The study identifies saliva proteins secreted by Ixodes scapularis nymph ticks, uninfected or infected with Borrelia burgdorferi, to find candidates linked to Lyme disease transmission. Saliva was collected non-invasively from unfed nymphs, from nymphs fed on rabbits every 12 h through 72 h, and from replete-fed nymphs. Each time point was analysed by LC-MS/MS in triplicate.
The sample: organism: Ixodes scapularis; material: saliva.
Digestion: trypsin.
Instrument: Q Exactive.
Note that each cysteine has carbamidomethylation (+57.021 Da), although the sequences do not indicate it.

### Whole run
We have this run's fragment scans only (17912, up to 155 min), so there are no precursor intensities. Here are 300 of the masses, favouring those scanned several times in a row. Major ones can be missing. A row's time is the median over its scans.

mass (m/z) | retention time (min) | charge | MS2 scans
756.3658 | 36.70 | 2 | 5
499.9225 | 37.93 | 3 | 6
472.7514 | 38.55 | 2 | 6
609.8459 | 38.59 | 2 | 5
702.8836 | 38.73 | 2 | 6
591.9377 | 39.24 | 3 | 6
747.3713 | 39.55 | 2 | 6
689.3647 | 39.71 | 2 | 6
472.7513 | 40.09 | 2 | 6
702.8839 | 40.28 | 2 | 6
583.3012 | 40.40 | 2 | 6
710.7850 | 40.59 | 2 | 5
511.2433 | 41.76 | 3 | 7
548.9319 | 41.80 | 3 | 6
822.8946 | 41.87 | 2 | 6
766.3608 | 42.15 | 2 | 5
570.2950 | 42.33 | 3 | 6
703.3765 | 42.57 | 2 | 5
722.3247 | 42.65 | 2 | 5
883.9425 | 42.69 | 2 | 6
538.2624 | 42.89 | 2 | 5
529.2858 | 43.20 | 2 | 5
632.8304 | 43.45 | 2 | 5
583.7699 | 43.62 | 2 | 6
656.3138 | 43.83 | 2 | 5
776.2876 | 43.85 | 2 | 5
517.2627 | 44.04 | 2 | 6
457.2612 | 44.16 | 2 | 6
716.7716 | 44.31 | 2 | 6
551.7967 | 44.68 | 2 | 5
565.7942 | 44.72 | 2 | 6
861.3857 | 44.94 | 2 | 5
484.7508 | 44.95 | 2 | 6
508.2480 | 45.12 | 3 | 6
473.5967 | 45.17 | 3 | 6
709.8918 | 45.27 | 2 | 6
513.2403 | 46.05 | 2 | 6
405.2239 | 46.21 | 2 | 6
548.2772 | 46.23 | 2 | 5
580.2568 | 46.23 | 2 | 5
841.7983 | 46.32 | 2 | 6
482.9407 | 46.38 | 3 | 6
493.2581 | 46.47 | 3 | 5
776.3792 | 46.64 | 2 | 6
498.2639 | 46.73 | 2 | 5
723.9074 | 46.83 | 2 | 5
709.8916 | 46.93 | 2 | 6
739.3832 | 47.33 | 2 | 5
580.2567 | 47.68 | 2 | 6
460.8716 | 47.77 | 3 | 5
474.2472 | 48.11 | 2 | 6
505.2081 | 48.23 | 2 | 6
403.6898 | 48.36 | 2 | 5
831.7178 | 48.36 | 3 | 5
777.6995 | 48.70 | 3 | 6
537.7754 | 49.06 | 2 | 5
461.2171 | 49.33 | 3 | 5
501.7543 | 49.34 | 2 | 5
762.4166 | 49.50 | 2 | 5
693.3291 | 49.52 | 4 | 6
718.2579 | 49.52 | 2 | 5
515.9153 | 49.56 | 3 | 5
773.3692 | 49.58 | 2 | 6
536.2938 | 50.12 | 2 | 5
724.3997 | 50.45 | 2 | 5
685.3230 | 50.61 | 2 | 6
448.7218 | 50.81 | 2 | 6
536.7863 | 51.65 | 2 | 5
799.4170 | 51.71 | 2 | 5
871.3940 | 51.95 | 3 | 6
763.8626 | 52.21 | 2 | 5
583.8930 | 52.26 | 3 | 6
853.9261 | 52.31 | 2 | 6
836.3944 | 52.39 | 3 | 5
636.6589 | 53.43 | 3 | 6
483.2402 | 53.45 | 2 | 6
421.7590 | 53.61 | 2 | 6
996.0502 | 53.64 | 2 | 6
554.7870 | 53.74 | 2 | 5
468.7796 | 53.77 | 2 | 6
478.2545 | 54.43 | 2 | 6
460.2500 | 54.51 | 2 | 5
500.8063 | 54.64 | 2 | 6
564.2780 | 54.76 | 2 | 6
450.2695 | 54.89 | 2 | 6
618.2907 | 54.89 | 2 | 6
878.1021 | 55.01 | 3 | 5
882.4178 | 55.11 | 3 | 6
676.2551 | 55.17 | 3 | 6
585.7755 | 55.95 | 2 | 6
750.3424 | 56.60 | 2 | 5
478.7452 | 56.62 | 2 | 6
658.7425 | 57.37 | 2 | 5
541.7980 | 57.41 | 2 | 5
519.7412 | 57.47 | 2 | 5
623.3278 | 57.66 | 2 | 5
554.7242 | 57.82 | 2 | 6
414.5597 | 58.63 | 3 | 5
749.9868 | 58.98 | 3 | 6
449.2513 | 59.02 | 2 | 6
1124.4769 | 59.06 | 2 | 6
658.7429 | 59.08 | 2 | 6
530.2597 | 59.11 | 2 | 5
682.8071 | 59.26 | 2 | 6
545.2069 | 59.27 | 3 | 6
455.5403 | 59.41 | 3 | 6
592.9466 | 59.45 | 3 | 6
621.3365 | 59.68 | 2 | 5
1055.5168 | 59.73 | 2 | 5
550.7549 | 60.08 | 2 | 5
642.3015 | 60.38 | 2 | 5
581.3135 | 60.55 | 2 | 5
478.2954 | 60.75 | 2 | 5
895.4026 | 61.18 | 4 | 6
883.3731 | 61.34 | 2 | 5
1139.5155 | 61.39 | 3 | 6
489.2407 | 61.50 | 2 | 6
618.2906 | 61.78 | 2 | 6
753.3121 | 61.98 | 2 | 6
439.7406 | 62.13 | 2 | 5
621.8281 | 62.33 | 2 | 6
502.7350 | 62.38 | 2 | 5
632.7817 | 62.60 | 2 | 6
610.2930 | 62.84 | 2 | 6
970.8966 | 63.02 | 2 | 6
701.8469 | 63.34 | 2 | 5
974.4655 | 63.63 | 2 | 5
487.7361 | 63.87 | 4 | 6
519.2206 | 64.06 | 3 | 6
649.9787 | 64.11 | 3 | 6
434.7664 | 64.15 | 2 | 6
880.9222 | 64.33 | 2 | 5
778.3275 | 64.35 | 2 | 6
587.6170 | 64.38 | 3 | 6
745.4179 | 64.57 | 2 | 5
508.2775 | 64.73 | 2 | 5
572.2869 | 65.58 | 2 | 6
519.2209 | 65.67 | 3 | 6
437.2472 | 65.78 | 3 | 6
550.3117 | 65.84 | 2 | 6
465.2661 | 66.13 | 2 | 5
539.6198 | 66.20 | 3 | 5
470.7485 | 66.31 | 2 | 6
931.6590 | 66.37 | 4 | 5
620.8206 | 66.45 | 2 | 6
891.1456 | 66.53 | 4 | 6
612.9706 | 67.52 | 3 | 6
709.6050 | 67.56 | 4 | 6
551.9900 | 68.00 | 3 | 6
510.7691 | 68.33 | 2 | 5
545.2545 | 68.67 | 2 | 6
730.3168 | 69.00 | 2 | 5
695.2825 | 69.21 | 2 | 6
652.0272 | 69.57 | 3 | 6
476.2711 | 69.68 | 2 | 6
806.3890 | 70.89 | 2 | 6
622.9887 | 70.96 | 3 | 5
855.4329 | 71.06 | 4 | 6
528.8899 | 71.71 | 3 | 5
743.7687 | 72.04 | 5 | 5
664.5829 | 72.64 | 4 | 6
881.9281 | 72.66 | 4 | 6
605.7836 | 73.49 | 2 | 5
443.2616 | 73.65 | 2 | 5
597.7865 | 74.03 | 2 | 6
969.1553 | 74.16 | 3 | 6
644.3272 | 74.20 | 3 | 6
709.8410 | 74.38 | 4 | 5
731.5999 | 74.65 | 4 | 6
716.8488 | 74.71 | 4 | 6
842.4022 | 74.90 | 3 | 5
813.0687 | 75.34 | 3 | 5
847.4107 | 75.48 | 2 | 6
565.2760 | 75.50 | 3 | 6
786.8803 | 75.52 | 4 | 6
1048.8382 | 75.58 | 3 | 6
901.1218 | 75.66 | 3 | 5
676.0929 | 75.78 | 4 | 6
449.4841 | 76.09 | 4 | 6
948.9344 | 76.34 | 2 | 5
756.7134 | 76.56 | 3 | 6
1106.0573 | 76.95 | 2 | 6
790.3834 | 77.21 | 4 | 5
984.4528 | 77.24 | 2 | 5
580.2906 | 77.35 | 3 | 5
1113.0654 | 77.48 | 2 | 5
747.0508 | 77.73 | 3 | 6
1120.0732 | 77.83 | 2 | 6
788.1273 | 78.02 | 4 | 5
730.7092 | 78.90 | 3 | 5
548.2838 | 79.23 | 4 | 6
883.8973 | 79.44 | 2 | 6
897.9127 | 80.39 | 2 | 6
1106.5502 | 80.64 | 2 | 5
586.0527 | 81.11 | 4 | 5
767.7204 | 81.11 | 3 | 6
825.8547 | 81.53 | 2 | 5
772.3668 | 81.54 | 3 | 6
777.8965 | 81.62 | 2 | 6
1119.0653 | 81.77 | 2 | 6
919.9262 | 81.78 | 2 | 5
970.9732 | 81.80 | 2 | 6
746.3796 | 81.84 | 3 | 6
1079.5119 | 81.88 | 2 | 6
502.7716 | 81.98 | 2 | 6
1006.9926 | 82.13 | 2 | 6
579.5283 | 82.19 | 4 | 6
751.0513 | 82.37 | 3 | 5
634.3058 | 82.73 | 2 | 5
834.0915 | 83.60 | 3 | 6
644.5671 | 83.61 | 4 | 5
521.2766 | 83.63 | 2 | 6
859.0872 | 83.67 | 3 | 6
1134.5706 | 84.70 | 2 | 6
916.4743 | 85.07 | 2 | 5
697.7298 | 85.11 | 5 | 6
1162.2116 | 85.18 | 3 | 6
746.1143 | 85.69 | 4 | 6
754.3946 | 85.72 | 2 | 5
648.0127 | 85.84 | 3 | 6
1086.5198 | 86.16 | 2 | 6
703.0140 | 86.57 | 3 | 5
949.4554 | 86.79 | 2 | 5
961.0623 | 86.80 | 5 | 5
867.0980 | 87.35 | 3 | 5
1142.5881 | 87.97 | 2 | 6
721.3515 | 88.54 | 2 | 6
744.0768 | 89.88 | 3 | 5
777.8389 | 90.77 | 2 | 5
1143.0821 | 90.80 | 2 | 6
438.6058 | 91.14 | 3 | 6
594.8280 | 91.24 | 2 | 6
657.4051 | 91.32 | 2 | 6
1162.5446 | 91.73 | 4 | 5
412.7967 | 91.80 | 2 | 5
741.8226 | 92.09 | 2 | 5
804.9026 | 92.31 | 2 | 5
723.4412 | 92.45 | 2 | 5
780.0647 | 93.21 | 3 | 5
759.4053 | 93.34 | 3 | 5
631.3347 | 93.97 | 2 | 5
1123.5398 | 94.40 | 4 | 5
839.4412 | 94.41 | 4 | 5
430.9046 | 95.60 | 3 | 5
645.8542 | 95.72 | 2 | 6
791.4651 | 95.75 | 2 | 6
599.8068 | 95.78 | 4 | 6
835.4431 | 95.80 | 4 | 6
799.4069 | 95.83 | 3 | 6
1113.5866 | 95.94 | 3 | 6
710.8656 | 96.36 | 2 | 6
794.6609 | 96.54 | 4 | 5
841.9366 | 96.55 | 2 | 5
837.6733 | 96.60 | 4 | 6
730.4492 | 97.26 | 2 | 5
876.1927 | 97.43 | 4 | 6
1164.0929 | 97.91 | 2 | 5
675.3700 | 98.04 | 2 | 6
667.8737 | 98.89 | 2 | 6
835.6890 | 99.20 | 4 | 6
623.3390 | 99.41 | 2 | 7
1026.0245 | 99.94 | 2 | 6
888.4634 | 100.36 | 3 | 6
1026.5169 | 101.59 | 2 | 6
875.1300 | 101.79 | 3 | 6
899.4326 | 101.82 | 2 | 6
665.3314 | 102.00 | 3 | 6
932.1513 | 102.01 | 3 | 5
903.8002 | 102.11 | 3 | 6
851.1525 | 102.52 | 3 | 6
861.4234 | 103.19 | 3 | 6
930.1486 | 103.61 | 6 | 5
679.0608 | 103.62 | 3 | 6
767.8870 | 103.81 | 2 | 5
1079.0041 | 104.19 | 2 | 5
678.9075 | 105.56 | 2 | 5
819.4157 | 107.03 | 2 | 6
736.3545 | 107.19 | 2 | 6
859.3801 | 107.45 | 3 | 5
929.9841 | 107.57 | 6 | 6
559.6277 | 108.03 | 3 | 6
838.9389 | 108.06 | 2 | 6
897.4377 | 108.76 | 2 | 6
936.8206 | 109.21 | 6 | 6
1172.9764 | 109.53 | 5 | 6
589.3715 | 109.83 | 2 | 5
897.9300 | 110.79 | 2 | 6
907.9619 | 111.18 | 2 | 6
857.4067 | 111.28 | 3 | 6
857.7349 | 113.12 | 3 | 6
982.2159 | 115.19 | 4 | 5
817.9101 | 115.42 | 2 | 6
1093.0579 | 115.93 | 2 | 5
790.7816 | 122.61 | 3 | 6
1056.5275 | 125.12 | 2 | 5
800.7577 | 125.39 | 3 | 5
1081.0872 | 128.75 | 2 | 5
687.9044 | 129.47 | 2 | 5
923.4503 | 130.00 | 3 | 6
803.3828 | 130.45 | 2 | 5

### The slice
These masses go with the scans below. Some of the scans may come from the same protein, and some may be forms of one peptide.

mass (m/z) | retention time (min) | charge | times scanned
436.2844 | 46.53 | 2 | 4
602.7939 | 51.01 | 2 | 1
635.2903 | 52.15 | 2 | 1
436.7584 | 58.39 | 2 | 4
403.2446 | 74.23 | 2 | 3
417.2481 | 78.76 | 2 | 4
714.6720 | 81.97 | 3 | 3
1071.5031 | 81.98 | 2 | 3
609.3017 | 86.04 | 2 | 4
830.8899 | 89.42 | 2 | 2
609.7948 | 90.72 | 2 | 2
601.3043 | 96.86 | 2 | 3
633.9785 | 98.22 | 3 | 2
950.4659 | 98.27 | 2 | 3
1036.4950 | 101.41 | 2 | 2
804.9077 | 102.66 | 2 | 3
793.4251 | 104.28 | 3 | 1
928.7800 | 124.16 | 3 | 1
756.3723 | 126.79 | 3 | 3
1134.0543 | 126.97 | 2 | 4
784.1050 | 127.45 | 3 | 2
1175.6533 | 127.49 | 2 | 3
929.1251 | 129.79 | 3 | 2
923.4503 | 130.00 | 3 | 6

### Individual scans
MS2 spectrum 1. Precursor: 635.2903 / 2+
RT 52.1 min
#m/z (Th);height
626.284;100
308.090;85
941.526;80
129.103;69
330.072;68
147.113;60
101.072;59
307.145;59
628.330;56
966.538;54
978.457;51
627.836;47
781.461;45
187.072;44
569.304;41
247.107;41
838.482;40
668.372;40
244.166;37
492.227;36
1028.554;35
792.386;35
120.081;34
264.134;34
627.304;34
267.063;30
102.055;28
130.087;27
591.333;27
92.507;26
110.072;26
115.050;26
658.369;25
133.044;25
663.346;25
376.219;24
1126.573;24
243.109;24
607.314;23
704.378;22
Rank 1: QYGEETWGATK
Probability correct: 99%
Source protein: Calreticulin (IscW_ISCW008184, Q68HD1)
Fragment assignments: 101.072 a1, 102.055 E immonium, 129.103 y1-H2O, 130.087 y1-NH3, 147.113 y1, 264.134 a2, 376.219 y4, 626.284 precursor-H2O++, 663.346 y6, 792.386 y7, 978.457 y9

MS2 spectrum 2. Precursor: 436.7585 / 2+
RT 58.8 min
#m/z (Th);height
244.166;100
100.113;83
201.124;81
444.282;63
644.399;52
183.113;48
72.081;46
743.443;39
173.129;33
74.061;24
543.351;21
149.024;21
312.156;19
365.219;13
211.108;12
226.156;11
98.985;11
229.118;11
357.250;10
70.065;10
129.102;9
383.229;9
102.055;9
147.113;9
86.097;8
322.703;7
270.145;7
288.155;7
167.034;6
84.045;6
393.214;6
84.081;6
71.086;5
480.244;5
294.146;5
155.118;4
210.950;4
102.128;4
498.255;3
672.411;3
Rank 1: EVTVSLPK
Probability correct: 99%
Source protein: a variant or close relative of Putative serine proteinase inhibitor (A0A4D5S348)
Fragment assignments: 70.065 P immonium, 72.081 V immonium, 74.061 T immonium, 84.045 E-H2O immonium, 84.081 K-NH3 immonium, 86.097 L/I immonium, 102.055 a1, 129.102 y1-H2O, 147.113 y1, 201.124 a2, 211.108 b2-H2O, 226.156 y2-H2O, 229.118 b2, 244.166 y2, 270.145 int TVS-H2O, 288.155 int TVS, 312.156 b3-H2O, 322.703 y6++, 357.250 y3, 444.282 y4, 498.255 b5-H2O, 543.351 y5, 644.399 y6

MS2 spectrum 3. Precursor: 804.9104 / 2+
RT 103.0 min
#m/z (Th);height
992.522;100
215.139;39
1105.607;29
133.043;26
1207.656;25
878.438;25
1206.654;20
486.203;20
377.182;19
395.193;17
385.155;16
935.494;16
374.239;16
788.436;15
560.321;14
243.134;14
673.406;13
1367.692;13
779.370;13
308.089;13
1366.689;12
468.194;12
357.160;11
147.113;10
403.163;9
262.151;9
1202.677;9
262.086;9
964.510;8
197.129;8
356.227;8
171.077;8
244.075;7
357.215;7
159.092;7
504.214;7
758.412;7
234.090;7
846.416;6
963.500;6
Rank 1: EICTLGFDLWQVK
Probability correct: 99%
Source protein: Calreticulin (IscW_ISCW008184, Q68HD1)
Fragment assignments: 133.043 C(cam) immonium, 147.113 y1, 159.092 W immonium, 215.139 a2, 234.090 int CT-CO, 243.134 b2, 244.075 int CT-H2O, 262.086 int CT, 356.227 y3-H2O, 357.215 y3-NH3, 374.239 y3, 385.155 b3-H2O, 403.163 b3, 486.203 b4-H2O, 504.214 b4, 560.321 y4, 673.406 y5, 788.436 y6, 935.494 y7, 992.522 y8, 1105.607 y9, 1206.654 y10, 1207.656 y10 isotope, 1366.689 y11, 1367.692 y11 isotope

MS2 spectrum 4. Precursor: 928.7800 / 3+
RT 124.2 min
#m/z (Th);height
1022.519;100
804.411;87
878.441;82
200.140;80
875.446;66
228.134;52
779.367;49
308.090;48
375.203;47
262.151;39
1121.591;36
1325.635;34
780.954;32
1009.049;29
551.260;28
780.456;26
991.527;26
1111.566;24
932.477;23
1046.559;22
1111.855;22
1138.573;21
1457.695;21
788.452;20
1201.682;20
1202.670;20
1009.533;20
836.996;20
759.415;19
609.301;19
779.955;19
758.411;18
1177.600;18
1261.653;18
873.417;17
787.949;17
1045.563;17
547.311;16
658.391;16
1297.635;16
Rank 1: NIFFSPYSISTAMGM(+15.99)VFAGAEGETLK
Probability correct: 85%
Competing matches: NIFFSPYSISTAM(+15.99)GMVFAGAEGETLK [5%]
Same sequence; the site is what is uncertain.
Source protein: Putative serine proteinase inhibitor (A0A4D5S348)
Fragment assignments for the first candidate: 200.140 a2, 228.134 b2, 375.203 b3, 547.311 y5, 609.301 b5, 804.411 y8, 875.446 y9, 1022.519 y10, 1121.591 y11, 1138.573 b10-H2O, 1325.635 y13

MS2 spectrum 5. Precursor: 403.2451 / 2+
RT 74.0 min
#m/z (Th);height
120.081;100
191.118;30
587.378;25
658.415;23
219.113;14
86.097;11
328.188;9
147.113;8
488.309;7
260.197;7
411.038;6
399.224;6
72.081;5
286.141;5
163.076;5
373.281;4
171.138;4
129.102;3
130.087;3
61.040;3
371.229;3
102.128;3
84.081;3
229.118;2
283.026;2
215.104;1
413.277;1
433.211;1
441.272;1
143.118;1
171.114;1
Rank 1: FAVDLIK
Probability correct: 99%
Source protein: a variant or close relative of Putative serine proteinase inhibitor (A0A4D5S348)
Fragment assignments: 72.081 V immonium, 84.081 K-NH3 immonium, 86.097 L/I immonium, 120.081 F immonium, 129.102 y1-H2O, 130.087 y1-NH3, 143.118 int AV-CO, 147.113 y1, 171.114 int AV, 191.118 a2, 215.104 int VD, 219.113 b2, 229.118 int DL, 260.197 y2, 286.141 int AVD, 328.188 int VDL, 373.281 y3, 399.224 int AVDL, 433.211 b4, 441.272 int VDLI, 488.309 y4, 587.378 y5, 658.415 y6

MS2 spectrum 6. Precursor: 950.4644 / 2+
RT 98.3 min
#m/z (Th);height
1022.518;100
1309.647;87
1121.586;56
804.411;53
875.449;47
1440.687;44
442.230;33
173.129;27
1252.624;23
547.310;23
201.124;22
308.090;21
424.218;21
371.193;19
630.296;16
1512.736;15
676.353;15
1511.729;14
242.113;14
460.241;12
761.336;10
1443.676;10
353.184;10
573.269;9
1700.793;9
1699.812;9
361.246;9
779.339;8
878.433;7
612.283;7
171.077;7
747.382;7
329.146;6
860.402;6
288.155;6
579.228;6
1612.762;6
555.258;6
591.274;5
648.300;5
Against scan 4, the neutral mass is about 884.40 Da lighter. The peaks in common include that scan's y5, y8, y9, y10 and y11.
Rank 1: SISTAMGMVFAGAEGETLK
Probability correct: 99%
Source protein: Putative serine proteinase inhibitor (A0A4D5S348)
Fragment assignments: 173.129 a2, 201.124 b2, 288.155 b3, 329.146 int AGAE, 361.246 y3, 371.193 b4-H2O, 442.230 b5-H2O, 460.241 b5, 547.310 y5, 573.269 b6-H2O, 630.296 b7-H2O, 648.300 b7, 676.353 y6, 747.382 y7, 761.336 b8-H2O, 779.339 b8, 804.411 y8, 860.402 b9-H2O, 875.449 y9, 1022.518 y10, 1121.586 y11, 1252.624 y12, 1309.647 y13, 1440.687 y14, 1511.729 y15, 1512.736 y15 isotope, 1612.762 y16, 1699.812 y17

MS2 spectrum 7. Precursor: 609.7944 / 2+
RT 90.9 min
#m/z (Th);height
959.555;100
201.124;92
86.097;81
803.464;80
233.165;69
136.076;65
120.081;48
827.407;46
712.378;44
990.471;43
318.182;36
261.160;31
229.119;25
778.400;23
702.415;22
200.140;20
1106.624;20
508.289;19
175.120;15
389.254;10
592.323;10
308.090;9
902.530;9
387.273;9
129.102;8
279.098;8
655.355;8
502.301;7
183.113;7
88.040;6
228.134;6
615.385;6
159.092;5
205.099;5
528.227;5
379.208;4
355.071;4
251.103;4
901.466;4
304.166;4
Rank 1: DLYDGFGYLR
Probability correct: 99%
Source protein: Putative serine proteinase inhibitor (A0A4D5S348) (or a close relative)
Fragment assignments: 86.097 L/I immonium, 88.040 a1, 120.081 F immonium, 136.076 Y immonium, 175.120 y1, 201.124 a2, 205.099 int GF, 229.119 b2, 251.103 int YD-CO, 279.098 int YD, 508.289 y4, 655.355 y5, 712.378 y6, 827.407 y7, 990.471 y8
Likely co-fragmented peptide: IFGVTSLDIVR, 2+, precursor 610.36. Ions: 261.160 b2, 318.182 b3, 387.273 y3, 502.301 y4, 615.385 y5, 702.415 y6, 803.464 y7, 902.530 y8, 959.555 y9, 1106.624 y10

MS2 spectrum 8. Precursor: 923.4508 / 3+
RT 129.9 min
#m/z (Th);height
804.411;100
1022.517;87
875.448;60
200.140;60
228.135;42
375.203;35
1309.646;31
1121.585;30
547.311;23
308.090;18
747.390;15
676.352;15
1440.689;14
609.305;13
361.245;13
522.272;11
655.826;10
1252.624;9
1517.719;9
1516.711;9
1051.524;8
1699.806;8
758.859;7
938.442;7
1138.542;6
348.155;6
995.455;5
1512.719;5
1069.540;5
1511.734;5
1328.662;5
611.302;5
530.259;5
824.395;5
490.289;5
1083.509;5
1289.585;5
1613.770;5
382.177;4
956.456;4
Compared with scan 4, the neutral mass is about 15.99 Da lighter. Shared peaks include that scan's b2, b3, b5, y5, y8, y9, y10 and y11. Shifted by that mass: that scan's y13 to 1309.646.
Rank 1: NIFFSPYSISTAMGMVFAGAEGETLK
Probability correct: 99%
Source protein: Putative serine proteinase inhibitor (A0A4D5S348)
Fragment assignments: 200.140 a2, 228.135 b2, 348.155 int SPY, 361.245 y3, 375.203 b3, 382.177 int FFS, 490.289 y4, 522.272 b4, 547.311 y5, 609.305 b5, 676.352 y6, 747.390 y7, 804.411 y8, 875.448 y9, 938.442 b8-H2O, 956.456 b8, 1022.517 y10, 1051.524 b9-H2O, 1069.540 b9, 1121.585 y11, 1252.624 y12, 1309.646 y13, 1328.662 b12, 1440.689 y14, 1511.734 y15, 1516.711 b14, 1517.719 b14 isotope, 1699.806 y17

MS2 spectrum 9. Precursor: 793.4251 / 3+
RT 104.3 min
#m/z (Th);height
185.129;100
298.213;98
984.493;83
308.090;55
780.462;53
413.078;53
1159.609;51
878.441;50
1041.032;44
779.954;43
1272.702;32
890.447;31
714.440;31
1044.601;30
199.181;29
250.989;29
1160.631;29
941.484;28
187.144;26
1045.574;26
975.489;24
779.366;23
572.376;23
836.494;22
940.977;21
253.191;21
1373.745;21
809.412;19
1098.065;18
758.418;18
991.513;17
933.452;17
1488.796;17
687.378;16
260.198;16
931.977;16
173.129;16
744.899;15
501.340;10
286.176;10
Rank 1: LALLSTYENTLDSTFHAQLLK
Probability correct: 75%
Source protein: a variant or close relative of Putative serine proteinase inhibitor (A0A4D5S348), if the peptide is right
Fragment assignments: 185.129 b2, 187.144 y3++, 260.198 y2, 298.213 b3, 501.340 y4, 572.376 y5, 687.378 y12++, 890.447 y15++, 931.977 y16-H2O++, 940.977 y16++, 941.484 y16++ isotope, 975.489 y17-H2O++, 984.493 y17++, 1041.032 y18++, 1044.601 y9, 1159.609 y10, 1272.702 y11, 1373.745 y12

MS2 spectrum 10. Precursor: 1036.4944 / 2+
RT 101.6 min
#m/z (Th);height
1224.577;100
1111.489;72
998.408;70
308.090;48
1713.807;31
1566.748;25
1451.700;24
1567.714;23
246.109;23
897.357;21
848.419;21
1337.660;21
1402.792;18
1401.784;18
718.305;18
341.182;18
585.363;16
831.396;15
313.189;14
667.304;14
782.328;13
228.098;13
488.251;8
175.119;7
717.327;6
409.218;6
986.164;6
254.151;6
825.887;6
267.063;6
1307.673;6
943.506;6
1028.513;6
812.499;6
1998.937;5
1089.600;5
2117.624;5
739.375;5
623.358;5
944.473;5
Rank 1: SGTIFDNILLTDDEEYAR
Probability correct: 99%
Source protein: Calreticulin (IscW_ISCW008184, Q68HD1)
Fragment assignments: 175.119 y1, 228.098 b3-H2O, 246.109 b3, 341.182 b4-H2O, 409.218 y3, 488.251 b5-H2O, 667.304 y5, 717.327 b7-H2O, 718.305 b7-NH3, 782.328 y6, 831.396 b8-NH3, 848.419 b8, 897.357 y7, 944.473 b9-NH3, 998.408 y8, 1111.489 y9, 1224.577 y10, 1337.660 y11, 1451.700 y12, 1566.748 y13, 1713.807 y14

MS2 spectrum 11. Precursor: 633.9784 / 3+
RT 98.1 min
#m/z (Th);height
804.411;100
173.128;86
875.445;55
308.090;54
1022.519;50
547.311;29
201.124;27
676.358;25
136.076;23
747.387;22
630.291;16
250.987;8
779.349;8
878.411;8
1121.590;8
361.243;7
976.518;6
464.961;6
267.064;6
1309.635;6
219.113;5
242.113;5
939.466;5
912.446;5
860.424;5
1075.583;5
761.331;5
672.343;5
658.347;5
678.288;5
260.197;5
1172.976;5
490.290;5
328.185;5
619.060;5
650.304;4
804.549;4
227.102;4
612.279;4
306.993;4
Same neutral mass as scan 6, at another charge and at about the same time. Shared peaks include scan 6's y5, y6, y7, y8, y9, y10, y11 and y13.
Rank 1: SISTAMGMVFAGAEGETLK
Probability correct: 99%
Source protein: Putative serine proteinase inhibitor (A0A4D5S348)
Fragment assignments: 173.128 a2, 201.124 b2, 219.113 int FA, 260.197 y2, 361.243 y3, 490.290 y4, 547.311 y5, 630.291 b7-H2O, 658.347 y6-H2O, 676.358 y6, 747.387 y7, 761.331 b8-H2O, 779.349 b8, 804.411 y8, 875.445 y9, 878.411 b9, 1022.519 y10, 1121.590 y11, 1309.635 y13

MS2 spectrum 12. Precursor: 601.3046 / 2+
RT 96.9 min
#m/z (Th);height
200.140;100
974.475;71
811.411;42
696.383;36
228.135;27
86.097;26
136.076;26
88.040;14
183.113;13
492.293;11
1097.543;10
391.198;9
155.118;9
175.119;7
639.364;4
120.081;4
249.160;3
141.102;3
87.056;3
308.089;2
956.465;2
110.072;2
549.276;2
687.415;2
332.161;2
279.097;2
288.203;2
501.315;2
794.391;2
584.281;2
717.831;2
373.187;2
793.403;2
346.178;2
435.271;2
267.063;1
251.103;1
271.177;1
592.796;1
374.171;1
Rank 1: NLYDGFGFLR
Probability correct: 99%
Source protein: a variant or close relative of Putative serine proteinase inhibitor (A0A4D5S348)
Fragment assignments: 86.097 L/I immonium, 87.056 a1, 88.040 D immonium, 120.081 F immonium, 136.076 Y immonium, 175.119 y1, 200.140 a2, 228.135 b2, 251.103 int YD-CO, 271.177 y2-NH3, 279.097 int YD, 288.203 y2, 373.187 b3-H2O, 374.171 b3-NH3, 391.198 b3, 435.271 y3, 492.293 y4, 592.796 precursor-NH3++, 639.364 y5, 696.383 y6, 793.403 y7-H2O, 794.391 y7-NH3, 811.411 y7, 956.465 y8-H2O, 974.475 y8

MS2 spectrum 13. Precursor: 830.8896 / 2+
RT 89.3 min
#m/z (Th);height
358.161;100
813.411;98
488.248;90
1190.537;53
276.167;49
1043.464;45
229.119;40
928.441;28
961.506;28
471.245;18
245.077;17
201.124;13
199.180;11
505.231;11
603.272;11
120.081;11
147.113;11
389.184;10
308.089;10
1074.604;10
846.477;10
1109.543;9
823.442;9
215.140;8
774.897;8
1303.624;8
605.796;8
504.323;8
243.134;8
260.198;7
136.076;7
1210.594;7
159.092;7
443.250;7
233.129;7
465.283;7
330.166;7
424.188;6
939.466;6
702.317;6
Rank 1: IDELFDDPLDPDTR
Probability correct: 99%
Source protein: a variant or close relative of Putative serine proteinase inhibitor (A0A4D5S348)
Fragment assignments: 120.081 F immonium, 201.124 a2, 215.140 int EL-CO, 229.119 b2, 243.134 int EL, 245.077 int DE, 276.167 y2, 330.166 a3, 358.161 b3, 443.250 a4, 471.245 b4, 488.248 y4, 505.231 int DELF, 603.272 y5, 813.411 y7, 928.441 y8, 1043.464 y9, 1190.537 y10, 1303.624 y11

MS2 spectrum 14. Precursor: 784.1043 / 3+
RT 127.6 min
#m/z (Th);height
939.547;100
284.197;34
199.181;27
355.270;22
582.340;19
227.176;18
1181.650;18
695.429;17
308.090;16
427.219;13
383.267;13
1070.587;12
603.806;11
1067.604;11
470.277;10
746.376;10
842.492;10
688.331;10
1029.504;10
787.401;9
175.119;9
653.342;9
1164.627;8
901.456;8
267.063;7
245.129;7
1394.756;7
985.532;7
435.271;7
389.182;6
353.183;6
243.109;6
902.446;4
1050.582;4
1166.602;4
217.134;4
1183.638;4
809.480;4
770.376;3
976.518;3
Rank 1: LIGVPSLEFNVNQPFLFFIR
Probability correct: 99%
Source protein: a variant or close relative of Putative serine proteinase inhibitor (A0A4D5S348)
Fragment assignments: 175.119 y1, 199.181 a2, 217.134 int PF-CO, 227.176 b2, 243.109 int NQ, 245.129 int PF, 284.197 b3, 355.270 a4, 383.267 b4, 427.219 int PSLE, 435.271 y3, 470.277 y7++, 582.340 y4, 688.331 int PSLEFN, 695.429 y5, 809.480 b8, 842.492 y6, 939.547 y7, 1050.582 y8-NH3, 1067.604 y8, 1070.587 b10, 1164.627 y9-NH3, 1181.650 y9, 1394.756 y11

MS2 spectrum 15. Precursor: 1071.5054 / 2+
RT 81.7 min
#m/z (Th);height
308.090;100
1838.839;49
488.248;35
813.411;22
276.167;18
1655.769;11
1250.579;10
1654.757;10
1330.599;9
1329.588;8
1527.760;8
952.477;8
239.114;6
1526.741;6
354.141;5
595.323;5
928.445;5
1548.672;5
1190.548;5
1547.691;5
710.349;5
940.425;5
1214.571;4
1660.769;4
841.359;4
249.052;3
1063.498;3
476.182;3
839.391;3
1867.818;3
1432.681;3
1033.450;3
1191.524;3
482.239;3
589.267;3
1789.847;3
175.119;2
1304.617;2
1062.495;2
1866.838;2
Relative to scan 13, the neutral mass is about 481.23 Da heavier. The peaks in common include that scan's y2, y4, y7, y8 and y10. Moved by the same mass: scan 13's b2 to 710.349 (b6 here), b3 to 839.391 (b7 here), b4 to 952.477 (b8 here).
Rank 1: THDKIDELFDDPLDPDTR
Probability correct: 99%
Source protein: a variant or close relative of Putative serine proteinase inhibitor (A0A4D5S348)
Fragment assignments: 175.119 y1, 239.114 b2, 276.167 y2, 354.141 b3, 482.239 b4, 488.248 y4, 595.323 b5, 710.349 b6, 813.411 y7, 839.391 b7, 928.445 y8, 952.477 b8, 1062.495 precursor-H2O++, 1190.548 y10, 1214.571 b10, 1329.588 b11, 1330.599 b11 isotope, 1432.681 y12, 1547.691 y13, 1654.757 b14, 1655.769 b14 isotope, 1660.769 y14, 1838.839 a16, 1866.838 b16

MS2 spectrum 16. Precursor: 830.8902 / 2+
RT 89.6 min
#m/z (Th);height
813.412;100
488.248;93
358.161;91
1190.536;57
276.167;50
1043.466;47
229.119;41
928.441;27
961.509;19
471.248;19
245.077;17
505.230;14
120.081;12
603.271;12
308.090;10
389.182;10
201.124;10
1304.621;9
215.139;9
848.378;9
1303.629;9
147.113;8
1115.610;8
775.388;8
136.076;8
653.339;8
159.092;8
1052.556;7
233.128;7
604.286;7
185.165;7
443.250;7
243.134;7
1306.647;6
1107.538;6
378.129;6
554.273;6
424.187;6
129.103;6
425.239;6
Same precursor as scan 13 and at about the same time. Recurring here: scan 13's y2, y4, y5, y7, y8, y9, y10 and y11.
Rank 1: IDELFDDPLDPDTR
Probability correct: 99%
Source protein: a variant or close relative of Putative serine proteinase inhibitor (A0A4D5S348)
Fragment assignments: 120.081 F immonium, 201.124 a2, 215.139 int EL-CO, 229.119 b2, 243.134 int EL, 245.077 int DE, 276.167 y2, 358.161 b3, 378.129 int FDD, 443.250 a4, 471.248 b4, 488.248 y4, 505.230 int DELF, 603.271 y5, 813.412 y7, 848.378 b7, 928.441 y8, 1043.466 y9, 1190.536 y10, 1303.629 y11

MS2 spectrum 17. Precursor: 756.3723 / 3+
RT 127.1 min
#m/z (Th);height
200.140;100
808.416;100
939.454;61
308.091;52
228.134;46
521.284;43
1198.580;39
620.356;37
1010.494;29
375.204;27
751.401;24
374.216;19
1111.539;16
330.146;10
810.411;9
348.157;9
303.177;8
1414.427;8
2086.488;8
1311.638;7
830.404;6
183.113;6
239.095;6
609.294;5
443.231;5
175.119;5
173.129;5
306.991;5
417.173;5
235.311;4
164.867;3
Rank 1: NIFFSPYSISTAMGMVFAGAR
Probability correct: 99%
Source protein: a variant or close relative of Putative serine proteinase inhibitor (A0A4D5S348)
Fragment assignments: 175.119 y1, 200.140 a2, 228.134 b2, 303.177 y3, 330.146 int SPY-H2O, 348.157 int SPY, 374.216 y4, 375.204 b3, 521.284 y5, 620.356 y6, 751.401 y7, 808.416 y8, 939.454 y9, 1010.494 y10, 1111.539 y11, 1198.580 y12

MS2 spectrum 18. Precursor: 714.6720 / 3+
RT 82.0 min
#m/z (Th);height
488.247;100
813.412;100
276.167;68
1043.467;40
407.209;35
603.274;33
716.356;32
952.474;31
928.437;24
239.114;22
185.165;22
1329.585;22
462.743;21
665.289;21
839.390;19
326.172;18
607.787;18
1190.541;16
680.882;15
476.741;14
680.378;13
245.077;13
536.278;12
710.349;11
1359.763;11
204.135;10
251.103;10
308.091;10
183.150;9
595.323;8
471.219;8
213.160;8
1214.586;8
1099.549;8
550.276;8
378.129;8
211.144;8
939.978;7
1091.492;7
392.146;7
Same neutral mass as scan 15, in a different charge state and at about the same time. Recurring here: that scan's b7, b8, b11, y2, y4, y7, y8 and y10.
Rank 1: THDKIDELFDDPLDPDTR
Probability correct: 99%
Source protein: a variant or close relative of Putative serine proteinase inhibitor (A0A4D5S348)
Fragment assignments: 183.150 int PL-CO, 211.144 int PL, 239.114 b2, 245.077 int DE, 276.167 y2, 326.172 int DPL, 378.129 int FDD, 407.209 y7++, 471.219 y4-NH3, 476.741 b8++, 488.247 y4, 550.276 b9++, 595.323 b5, 603.274 y5, 607.787 b10++, 710.349 b6, 716.356 y6, 813.412 y7, 839.390 b7, 928.437 y8, 952.474 b8, 1043.467 y9, 1099.549 b9, 1190.541 y10, 1329.585 b11

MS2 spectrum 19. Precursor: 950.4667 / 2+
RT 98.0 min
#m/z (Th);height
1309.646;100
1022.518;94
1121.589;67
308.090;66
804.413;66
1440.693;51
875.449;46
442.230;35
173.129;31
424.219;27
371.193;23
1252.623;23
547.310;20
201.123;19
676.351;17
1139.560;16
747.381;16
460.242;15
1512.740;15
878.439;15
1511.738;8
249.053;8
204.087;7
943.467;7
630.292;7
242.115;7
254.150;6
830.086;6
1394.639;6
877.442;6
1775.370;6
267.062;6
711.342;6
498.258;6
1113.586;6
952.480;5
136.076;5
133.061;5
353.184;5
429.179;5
Same precursor as scan 6 and at about the same time. Recurring here: that scan's y8, y9, y10, y11, y12, y13, y14 and y15.
Rank 1: SISTAMGMVFAGAEGETLK
Probability correct: 99%
Source protein: Putative serine proteinase inhibitor (A0A4D5S348)
Fragment assignments: 173.129 a2, 201.123 b2, 371.193 b4-H2O, 442.230 b5-H2O, 460.242 b5, 547.310 y5, 630.292 b7-H2O, 676.351 y6, 747.381 y7, 804.413 y8, 875.449 y9, 1022.518 y10, 1121.589 y11, 1252.623 y12, 1309.646 y13, 1440.693 y14, 1511.738 y15

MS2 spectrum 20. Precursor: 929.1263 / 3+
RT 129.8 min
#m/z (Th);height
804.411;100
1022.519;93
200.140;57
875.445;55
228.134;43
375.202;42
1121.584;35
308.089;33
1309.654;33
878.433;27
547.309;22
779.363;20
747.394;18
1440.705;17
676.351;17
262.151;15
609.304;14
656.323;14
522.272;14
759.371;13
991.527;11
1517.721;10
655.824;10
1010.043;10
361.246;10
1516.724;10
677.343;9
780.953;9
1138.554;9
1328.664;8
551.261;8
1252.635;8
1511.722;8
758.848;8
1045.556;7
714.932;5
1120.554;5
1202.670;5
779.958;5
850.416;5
Rank 1: NIFFSPYSISTAM(+15.99)GMVFAGAEGETLK picked at isotope +1
Probability correct: 85%
Source protein: Putative serine proteinase inhibitor (A0A4D5S348)
Fragment assignments: 200.140 a2, 228.134 b2, 361.246 y3, 375.202 b3, 522.272 b4, 547.309 y5, 609.304 b5, 676.351 y6, 747.394 y7, 804.411 y8, 875.445 y9, 1022.519 y10, 1121.584 y11, 1138.554 b10-H2O, 1252.635 y12, 1309.654 y13, 1328.664 b12

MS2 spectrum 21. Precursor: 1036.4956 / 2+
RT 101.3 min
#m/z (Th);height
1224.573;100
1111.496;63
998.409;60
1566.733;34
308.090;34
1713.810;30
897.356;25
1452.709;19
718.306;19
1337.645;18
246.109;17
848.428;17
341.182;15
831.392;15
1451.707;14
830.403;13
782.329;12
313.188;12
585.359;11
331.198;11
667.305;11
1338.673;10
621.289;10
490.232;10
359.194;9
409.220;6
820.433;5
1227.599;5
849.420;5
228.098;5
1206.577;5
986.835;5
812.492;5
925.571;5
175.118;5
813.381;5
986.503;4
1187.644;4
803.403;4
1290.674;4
Same precursor as scan 10 and at about the same time. Shared peaks include scan 10's y7, y8, y9, y10, y11, y12, y13 and y14.
Rank 1: SGTIFDNILLTDDEEYAR
Probability correct: 99%
Source protein: Calreticulin (IscW_ISCW008184, Q68HD1)
Fragment assignments: 175.118 y1, 228.098 b3-H2O, 246.109 b3, 331.198 a4, 341.182 b4-H2O, 359.194 b4, 409.220 y3, 490.232 int IFDN, 621.289 b6, 667.305 y5, 718.306 b7-NH3, 782.329 y6, 830.403 b8-H2O, 831.392 b8-NH3, 848.428 b8, 897.356 y7, 998.409 y8, 1111.496 y9, 1206.577 y10-H2O, 1224.573 y10, 1290.674 b12, 1337.645 y11, 1451.707 y12, 1452.709 y12 isotope, 1566.733 y13, 1713.810 y14

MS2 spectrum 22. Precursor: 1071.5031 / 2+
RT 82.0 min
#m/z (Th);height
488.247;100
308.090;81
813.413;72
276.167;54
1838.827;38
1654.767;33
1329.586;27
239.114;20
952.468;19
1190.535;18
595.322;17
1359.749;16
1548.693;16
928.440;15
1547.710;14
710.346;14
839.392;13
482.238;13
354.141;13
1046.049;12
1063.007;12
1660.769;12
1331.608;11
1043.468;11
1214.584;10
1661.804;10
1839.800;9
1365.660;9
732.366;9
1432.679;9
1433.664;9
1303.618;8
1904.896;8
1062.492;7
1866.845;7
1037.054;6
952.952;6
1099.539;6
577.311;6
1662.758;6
The same neutral mass as scan 18, at another charge and at about the same time. The peaks in common include scan 18's b9, b11, y2, y4, y7, y8, y9 and y10.
Rank 1: THDKIDELFDDPLDPDTR
Probability correct: 99%
Source protein: a variant or close relative of Putative serine proteinase inhibitor (A0A4D5S348)
Fragment assignments: 239.114 b2, 276.167 y2, 354.141 b3, 482.238 b4, 488.247 y4, 577.311 b5-H2O, 595.322 b5, 710.346 b6, 813.413 y7, 839.392 b7, 928.440 y8, 952.468 b8, 1043.468 y9, 1062.492 precursor-H2O++, 1099.539 b9, 1190.535 y10, 1214.584 b10, 1303.618 y11, 1329.586 b11, 1432.679 y12, 1654.767 b14, 1660.769 y14, 1866.845 b16

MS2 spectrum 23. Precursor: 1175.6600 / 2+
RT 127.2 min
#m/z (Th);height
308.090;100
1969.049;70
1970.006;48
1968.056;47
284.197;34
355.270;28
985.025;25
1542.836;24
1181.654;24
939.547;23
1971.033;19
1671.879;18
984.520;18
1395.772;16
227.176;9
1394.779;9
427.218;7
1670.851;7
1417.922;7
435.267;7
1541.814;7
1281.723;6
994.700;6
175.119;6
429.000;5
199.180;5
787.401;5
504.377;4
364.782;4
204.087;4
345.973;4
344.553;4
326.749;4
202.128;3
Same neutral mass as scan 14, at another charge and at about the same time. Recurring here: that scan's b2, b3, y1, y3, y7, y9 and y11.
Rank 1: LIGVPSLEFNVNQPFLFFIR
Probability correct: 90%
Source protein: a variant or close relative of Putative serine proteinase inhibitor (A0A4D5S348)
Fragment assignments: 175.119 y1, 199.180 a2, 227.176 b2, 284.197 b3, 427.218 int PSLE, 435.267 y3, 939.547 y7, 984.520 y16++, 985.025 y16++ isotope, 1181.654 y9, 1394.779 y11, 1541.814 y12, 1670.851 y13, 1968.056 y16, 1969.049 y16 isotope

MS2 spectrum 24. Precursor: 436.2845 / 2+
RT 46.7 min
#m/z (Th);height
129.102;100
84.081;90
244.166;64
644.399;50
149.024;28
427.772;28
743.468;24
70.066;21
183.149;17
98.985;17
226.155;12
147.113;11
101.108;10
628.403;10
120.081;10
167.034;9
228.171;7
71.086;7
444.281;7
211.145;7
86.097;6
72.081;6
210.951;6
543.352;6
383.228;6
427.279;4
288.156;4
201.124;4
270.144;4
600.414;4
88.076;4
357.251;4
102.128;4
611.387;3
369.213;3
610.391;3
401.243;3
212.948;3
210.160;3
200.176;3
Rank 1: KVTVSLPK
Probability correct: 99%
Source protein: a variant or close relative of Putative serine proteinase inhibitor (A0A4D5S348)
Fragment assignments: 70.066 P immonium, 72.081 V immonium, 84.081 K-NH3 immonium, 86.097 L/I immonium, 101.108 a1, 129.102 y1-H2O, 147.113 y1, 200.176 a2, 201.124 int VT, 210.160 b2-H2O, 211.145 b2-NH3, 226.155 y2-H2O, 228.171 b2, 244.166 y2, 270.144 int TVS-H2O, 288.156 int TVS, 357.251 y3, 401.243 int TVSL, 427.279 precursor-H2O++, 427.772 precursor-NH3++, 444.281 y4, 543.352 y5, 610.391 b6-H2O, 628.403 b6, 644.399 y6, 743.468 y7

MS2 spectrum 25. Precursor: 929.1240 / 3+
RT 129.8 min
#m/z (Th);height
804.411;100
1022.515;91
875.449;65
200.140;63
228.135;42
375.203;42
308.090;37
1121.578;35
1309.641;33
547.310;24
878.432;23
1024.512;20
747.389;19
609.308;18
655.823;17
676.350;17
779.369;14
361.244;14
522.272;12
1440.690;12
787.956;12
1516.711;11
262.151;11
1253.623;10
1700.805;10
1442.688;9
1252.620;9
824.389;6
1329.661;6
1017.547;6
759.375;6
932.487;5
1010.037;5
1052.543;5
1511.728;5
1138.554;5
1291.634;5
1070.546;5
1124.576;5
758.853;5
Rank 1: NIFFSPYSISTAM(+15.99)GMVFAGAEGETLK picked at isotope +1
Probability correct: 70%
Competing matches: NIFFSP(+15.99)YSISTAMGMVFAGAEGETLK picked at isotope +1 [20%]
Same sequence; the site is what is uncertain.
Source protein: Putative serine proteinase inhibitor (A0A4D5S348)
Fragment assignments for the first candidate: 200.140 a2, 228.135 b2, 361.244 y3, 375.203 b3, 522.272 b4, 547.310 y5, 609.308 b5, 676.350 y6, 747.389 y7, 804.411 y8, 875.449 y9, 1022.515 y10, 1121.578 y11, 1138.554 b10-H2O, 1252.620 y12, 1253.623 y12 isotope, 1291.634 y13-H2O, 1309.641 y13

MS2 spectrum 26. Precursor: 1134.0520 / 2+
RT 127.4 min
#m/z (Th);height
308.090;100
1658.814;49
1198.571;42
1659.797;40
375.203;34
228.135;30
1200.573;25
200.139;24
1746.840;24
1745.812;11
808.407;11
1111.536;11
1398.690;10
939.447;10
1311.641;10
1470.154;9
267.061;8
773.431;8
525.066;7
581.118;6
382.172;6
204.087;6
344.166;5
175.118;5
The same neutral mass as scan 17, at another charge and at about the same time. Recurring here: scan 17's b2, b3, y1, y8, y9, y11 and y12.
Rank 1: NIFFSPYSISTAMGMVFAGAR
Probability correct: 99%
Source protein: a variant or close relative of Putative serine proteinase inhibitor (A0A4D5S348)
Fragment assignments: 175.118 y1, 200.139 a2, 228.135 b2, 375.203 b3, 808.407 y8, 939.447 y9, 1111.536 y11, 1198.571 y12, 1311.641 y13, 1398.690 y14, 1658.814 y16, 1745.812 y17, 1746.840 b16

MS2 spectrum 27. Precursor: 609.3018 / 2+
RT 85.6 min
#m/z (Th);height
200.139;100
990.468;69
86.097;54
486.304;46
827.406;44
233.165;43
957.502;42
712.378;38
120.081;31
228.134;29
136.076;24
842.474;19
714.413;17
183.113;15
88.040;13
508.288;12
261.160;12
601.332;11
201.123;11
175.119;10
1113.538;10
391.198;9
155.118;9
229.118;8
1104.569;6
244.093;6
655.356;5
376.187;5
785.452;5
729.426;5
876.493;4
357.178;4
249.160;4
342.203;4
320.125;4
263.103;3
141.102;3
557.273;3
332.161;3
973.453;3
Rank 1: NLYDGFGYLR
Probability correct: 99%
Source protein: Putative serine proteinase inhibitor (A0A4D5S348)
Fragment assignments: 86.097 L/I immonium, 88.040 D immonium, 120.081 F immonium, 136.076 Y immonium, 175.119 y1, 200.139 a2, 228.134 b2, 320.125 int DGF, 391.198 b3, 508.288 y4, 655.356 y5, 712.378 y6, 827.406 y7, 990.468 y8
Likely co-fragmented peptide: LFDGALDPLTR, 2+, precursor 609.33. Ions: 261.160 b2, 376.187 b3, 486.304 y4, 601.332 y5, 714.413 y6, 785.452 y7, 842.474 y8, 957.502 y9, 1104.569 y10

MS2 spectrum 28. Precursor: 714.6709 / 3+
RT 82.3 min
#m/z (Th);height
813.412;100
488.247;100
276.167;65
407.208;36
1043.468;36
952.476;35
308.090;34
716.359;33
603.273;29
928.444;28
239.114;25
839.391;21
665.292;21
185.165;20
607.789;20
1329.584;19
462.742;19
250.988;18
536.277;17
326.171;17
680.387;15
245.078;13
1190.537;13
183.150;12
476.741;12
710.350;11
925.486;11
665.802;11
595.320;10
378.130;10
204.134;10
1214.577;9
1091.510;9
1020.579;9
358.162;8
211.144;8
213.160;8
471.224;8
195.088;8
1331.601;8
The same neutral mass as scan 22, at another charge and at about the same time. The peaks in common include that scan's b8, b10, y2, y4, y7, y8, y9 and y10.
Rank 1: THDKIDELFDDPLDPDTR
Probability correct: 99%
Source protein: a variant or close relative of Putative serine proteinase inhibitor (A0A4D5S348)
Fragment assignments: 183.150 int PL-CO, 211.144 int PL, 239.114 b2, 245.078 int DE, 276.167 y2, 326.171 int DPL, 358.162 int IDE, 378.130 int FDD, 407.208 y7++, 471.224 y4-NH3, 476.741 b8++, 488.247 y4, 595.320 b5, 603.273 y5, 607.789 b10++, 710.350 b6, 716.359 y6, 813.412 y7, 839.391 b7, 928.444 y8, 952.476 b8, 1043.468 y9, 1190.537 y10, 1214.577 b10

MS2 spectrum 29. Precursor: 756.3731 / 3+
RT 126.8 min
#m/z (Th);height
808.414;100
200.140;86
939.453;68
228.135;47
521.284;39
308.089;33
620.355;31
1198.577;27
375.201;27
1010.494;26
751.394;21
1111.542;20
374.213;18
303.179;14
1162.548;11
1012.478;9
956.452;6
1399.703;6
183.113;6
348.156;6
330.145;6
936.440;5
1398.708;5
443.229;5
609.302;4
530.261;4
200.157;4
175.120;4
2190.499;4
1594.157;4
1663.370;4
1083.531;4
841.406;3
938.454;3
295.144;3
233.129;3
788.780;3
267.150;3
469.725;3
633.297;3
The same precursor as scan 17 and at about the same time. Shared peaks include scan 17's y5, y6, y7, y8, y9, y10, y11 and y12.
Rank 1: NIFFSPYSISTAMGMVFAGAR
Probability correct: 99%
Source protein: a variant or close relative of Putative serine proteinase inhibitor (A0A4D5S348)
Fragment assignments: 175.120 y1, 200.140 a2, 228.135 b2, 267.150 int FF-CO, 295.144 int FF, 303.179 y3, 330.145 int SPY-H2O, 348.156 int SPY, 374.213 y4, 375.201 b3, 521.284 y5, 609.302 b5, 620.355 y6, 751.394 y7, 808.414 y8, 938.454 b8-H2O, 939.453 y9, 956.452 b8, 1010.494 y10, 1111.542 y11, 1198.577 y12

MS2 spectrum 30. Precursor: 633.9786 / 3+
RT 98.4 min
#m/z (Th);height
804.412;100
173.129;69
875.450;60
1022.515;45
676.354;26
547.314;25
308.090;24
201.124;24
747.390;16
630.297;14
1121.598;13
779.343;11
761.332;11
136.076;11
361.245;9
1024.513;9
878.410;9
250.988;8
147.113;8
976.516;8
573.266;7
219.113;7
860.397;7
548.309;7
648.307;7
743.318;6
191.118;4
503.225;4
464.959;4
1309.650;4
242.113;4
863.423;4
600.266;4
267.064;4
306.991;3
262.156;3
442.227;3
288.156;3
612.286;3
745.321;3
The same neutral mass as scan 6, in a different charge state and at about the same time. Shared peaks include scan 6's y5, y6, y7, y8, y9, y10, y11 and y13.
Rank 1: SISTAMGMVFAGAEGETLK
Probability correct: 99%
Source protein: Putative serine proteinase inhibitor (A0A4D5S348)
Fragment assignments: 147.113 y1, 173.129 a2, 191.118 int FA-CO, 201.124 b2, 219.113 int FA, 288.156 b3, 361.245 y3, 442.227 b5-H2O, 547.314 y5, 573.266 b6-H2O, 630.297 b7-H2O, 648.307 b7, 676.354 y6, 747.390 y7, 761.332 b8-H2O, 779.343 b8, 804.412 y8, 860.397 b9-H2O, 875.450 y9, 878.410 b9, 1022.515 y10, 1121.598 y11, 1309.650 y13

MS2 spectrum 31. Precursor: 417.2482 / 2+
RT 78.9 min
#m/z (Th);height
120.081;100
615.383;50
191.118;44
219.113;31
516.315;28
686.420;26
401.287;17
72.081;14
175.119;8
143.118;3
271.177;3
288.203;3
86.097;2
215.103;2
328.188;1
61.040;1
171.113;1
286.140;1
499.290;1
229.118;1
Rank 1: FAVDLLR
Probability correct: 99%
Source protein: Putative serine proteinase inhibitor (A0A4D5S348)
Fragment assignments: 72.081 V immonium, 86.097 L/I immonium, 120.081 F immonium, 143.118 int AV-CO, 171.113 int AV, 175.119 y1, 191.118 a2, 215.103 int VD, 219.113 b2, 229.118 int DL, 271.177 y2-NH3, 286.140 int AVD, 288.203 y2, 328.188 int VDL, 401.287 y3, 499.290 y4-NH3, 516.315 y4, 615.383 y5, 686.420 y6

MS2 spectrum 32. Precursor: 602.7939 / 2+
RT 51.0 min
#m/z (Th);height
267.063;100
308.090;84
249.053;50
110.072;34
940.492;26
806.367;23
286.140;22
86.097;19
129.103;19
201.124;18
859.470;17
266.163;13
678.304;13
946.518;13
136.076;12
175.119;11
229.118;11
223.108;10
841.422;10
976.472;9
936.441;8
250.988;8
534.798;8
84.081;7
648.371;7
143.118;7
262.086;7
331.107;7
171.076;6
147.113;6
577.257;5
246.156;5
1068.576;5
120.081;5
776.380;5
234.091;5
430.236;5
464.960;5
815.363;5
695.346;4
Rank 1: DLGIQTSEDAR
Probability correct: 99%
Source protein: Calreticulin (IscW_ISCW008184, Q68HD1)
Fragment assignments: 86.097 L/I immonium, 175.119 y1, 201.124 a2, 229.118 b2, 246.156 y2, 286.140 b3, 577.257 y5, 678.304 y6, 806.367 y7, 976.472 y9

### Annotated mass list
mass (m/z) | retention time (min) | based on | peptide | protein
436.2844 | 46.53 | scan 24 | KVTVSLPK | a variant or close relative of Putative serine proteinase inhibitor (A0A4D5S348)
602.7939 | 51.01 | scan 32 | DLGIQTSEDAR | Calreticulin (Q68HD1)
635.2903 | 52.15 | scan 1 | QYGEETWGATK | Calreticulin (Q68HD1)
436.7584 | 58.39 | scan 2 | EVTVSLPK | a variant or close relative of Putative serine proteinase inhibitor (A0A4D5S348)
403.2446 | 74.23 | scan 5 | FAVDLIK | a variant or close relative of Putative serine proteinase inhibitor (A0A4D5S348)
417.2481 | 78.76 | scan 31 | FAVDLLR | Putative serine proteinase inhibitor (A0A4D5S348)
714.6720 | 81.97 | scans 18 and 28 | THDKIDELFDDPLDPDTR | a variant or close relative of Putative serine proteinase inhibitor (A0A4D5S348)
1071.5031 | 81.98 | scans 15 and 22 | THDKIDELFDDPLDPDTR | a variant or close relative of Putative serine proteinase inhibitor (A0A4D5S348)
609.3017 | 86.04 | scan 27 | NLYDGFGYLR | Putative serine proteinase inhibitor (A0A4D5S348)
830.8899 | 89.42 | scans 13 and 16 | IDELFDDPLDPDTR | a variant or close relative of Putative serine proteinase inhibitor (A0A4D5S348)
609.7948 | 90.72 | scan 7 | DLYDGFGYLR | Putative serine proteinase inhibitor (A0A4D5S348) (or a close relative)
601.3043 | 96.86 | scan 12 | NLYDGFGFLR | a variant or close relative of Putative serine proteinase inhibitor (A0A4D5S348)
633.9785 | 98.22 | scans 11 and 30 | SISTAMGMVFAGAEGETLK | Putative serine proteinase inhibitor (A0A4D5S348)
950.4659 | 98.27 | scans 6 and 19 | SISTAMGMVFAGAEGETLK | Putative serine proteinase inhibitor (A0A4D5S348)
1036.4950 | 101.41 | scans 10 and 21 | SGTIFDNILLTDDEEYAR | Calreticulin (Q68HD1)
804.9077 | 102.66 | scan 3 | EICTLGFDLWQVK | Calreticulin (Q68HD1)
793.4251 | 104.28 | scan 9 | LALLSTYENTLDSTFHAQLLK (uncertain) | a variant or close relative of Putative serine proteinase inhibitor (A0A4D5S348), if the peptide is right
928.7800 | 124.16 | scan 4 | NIFFSPYSISTAMGM(+15.99)VFAGAEGETLK (site uncertain) | Putative serine proteinase inhibitor (A0A4D5S348)
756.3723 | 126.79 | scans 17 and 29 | NIFFSPYSISTAMGMVFAGAR | a variant or close relative of Putative serine proteinase inhibitor (A0A4D5S348)
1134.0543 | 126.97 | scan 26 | NIFFSPYSISTAMGMVFAGAR | a variant or close relative of Putative serine proteinase inhibitor (A0A4D5S348)
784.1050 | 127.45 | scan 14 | LIGVPSLEFNVNQPFLFFIR | a variant or close relative of Putative serine proteinase inhibitor (A0A4D5S348)
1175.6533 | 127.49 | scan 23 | LIGVPSLEFNVNQPFLFFIR | a variant or close relative of Putative serine proteinase inhibitor (A0A4D5S348)
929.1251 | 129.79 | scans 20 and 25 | NIFFSPYSISTAM(+15.99)GMVFAGAEGETLK picked at isotope +1 | Putative serine proteinase inhibitor (A0A4D5S348)
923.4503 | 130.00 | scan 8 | NIFFSPYSISTAMGMVFAGAEGETLK | Putative serine proteinase inhibitor (A0A4D5S348)

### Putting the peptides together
- Scans 1, 3, 10, 21 and 32: 4 peptides of Calreticulin (IscW_ISCW008184, Q68HD1). These scans cover residues 63-73 and 310-351 of its 413 residues.
- Scans 2, 4, 5, 6, 7, 8, 11, 12, 13, 14, 15, 16, 17, 18, 19, 20, 22, 23, 24, 25, 26, 27, 28, 29, 30 and 31: 13 peptides of Putative serine proteinase inhibitor (A0A4D5S348) or of its close relatives. Scan 9 may belong here too.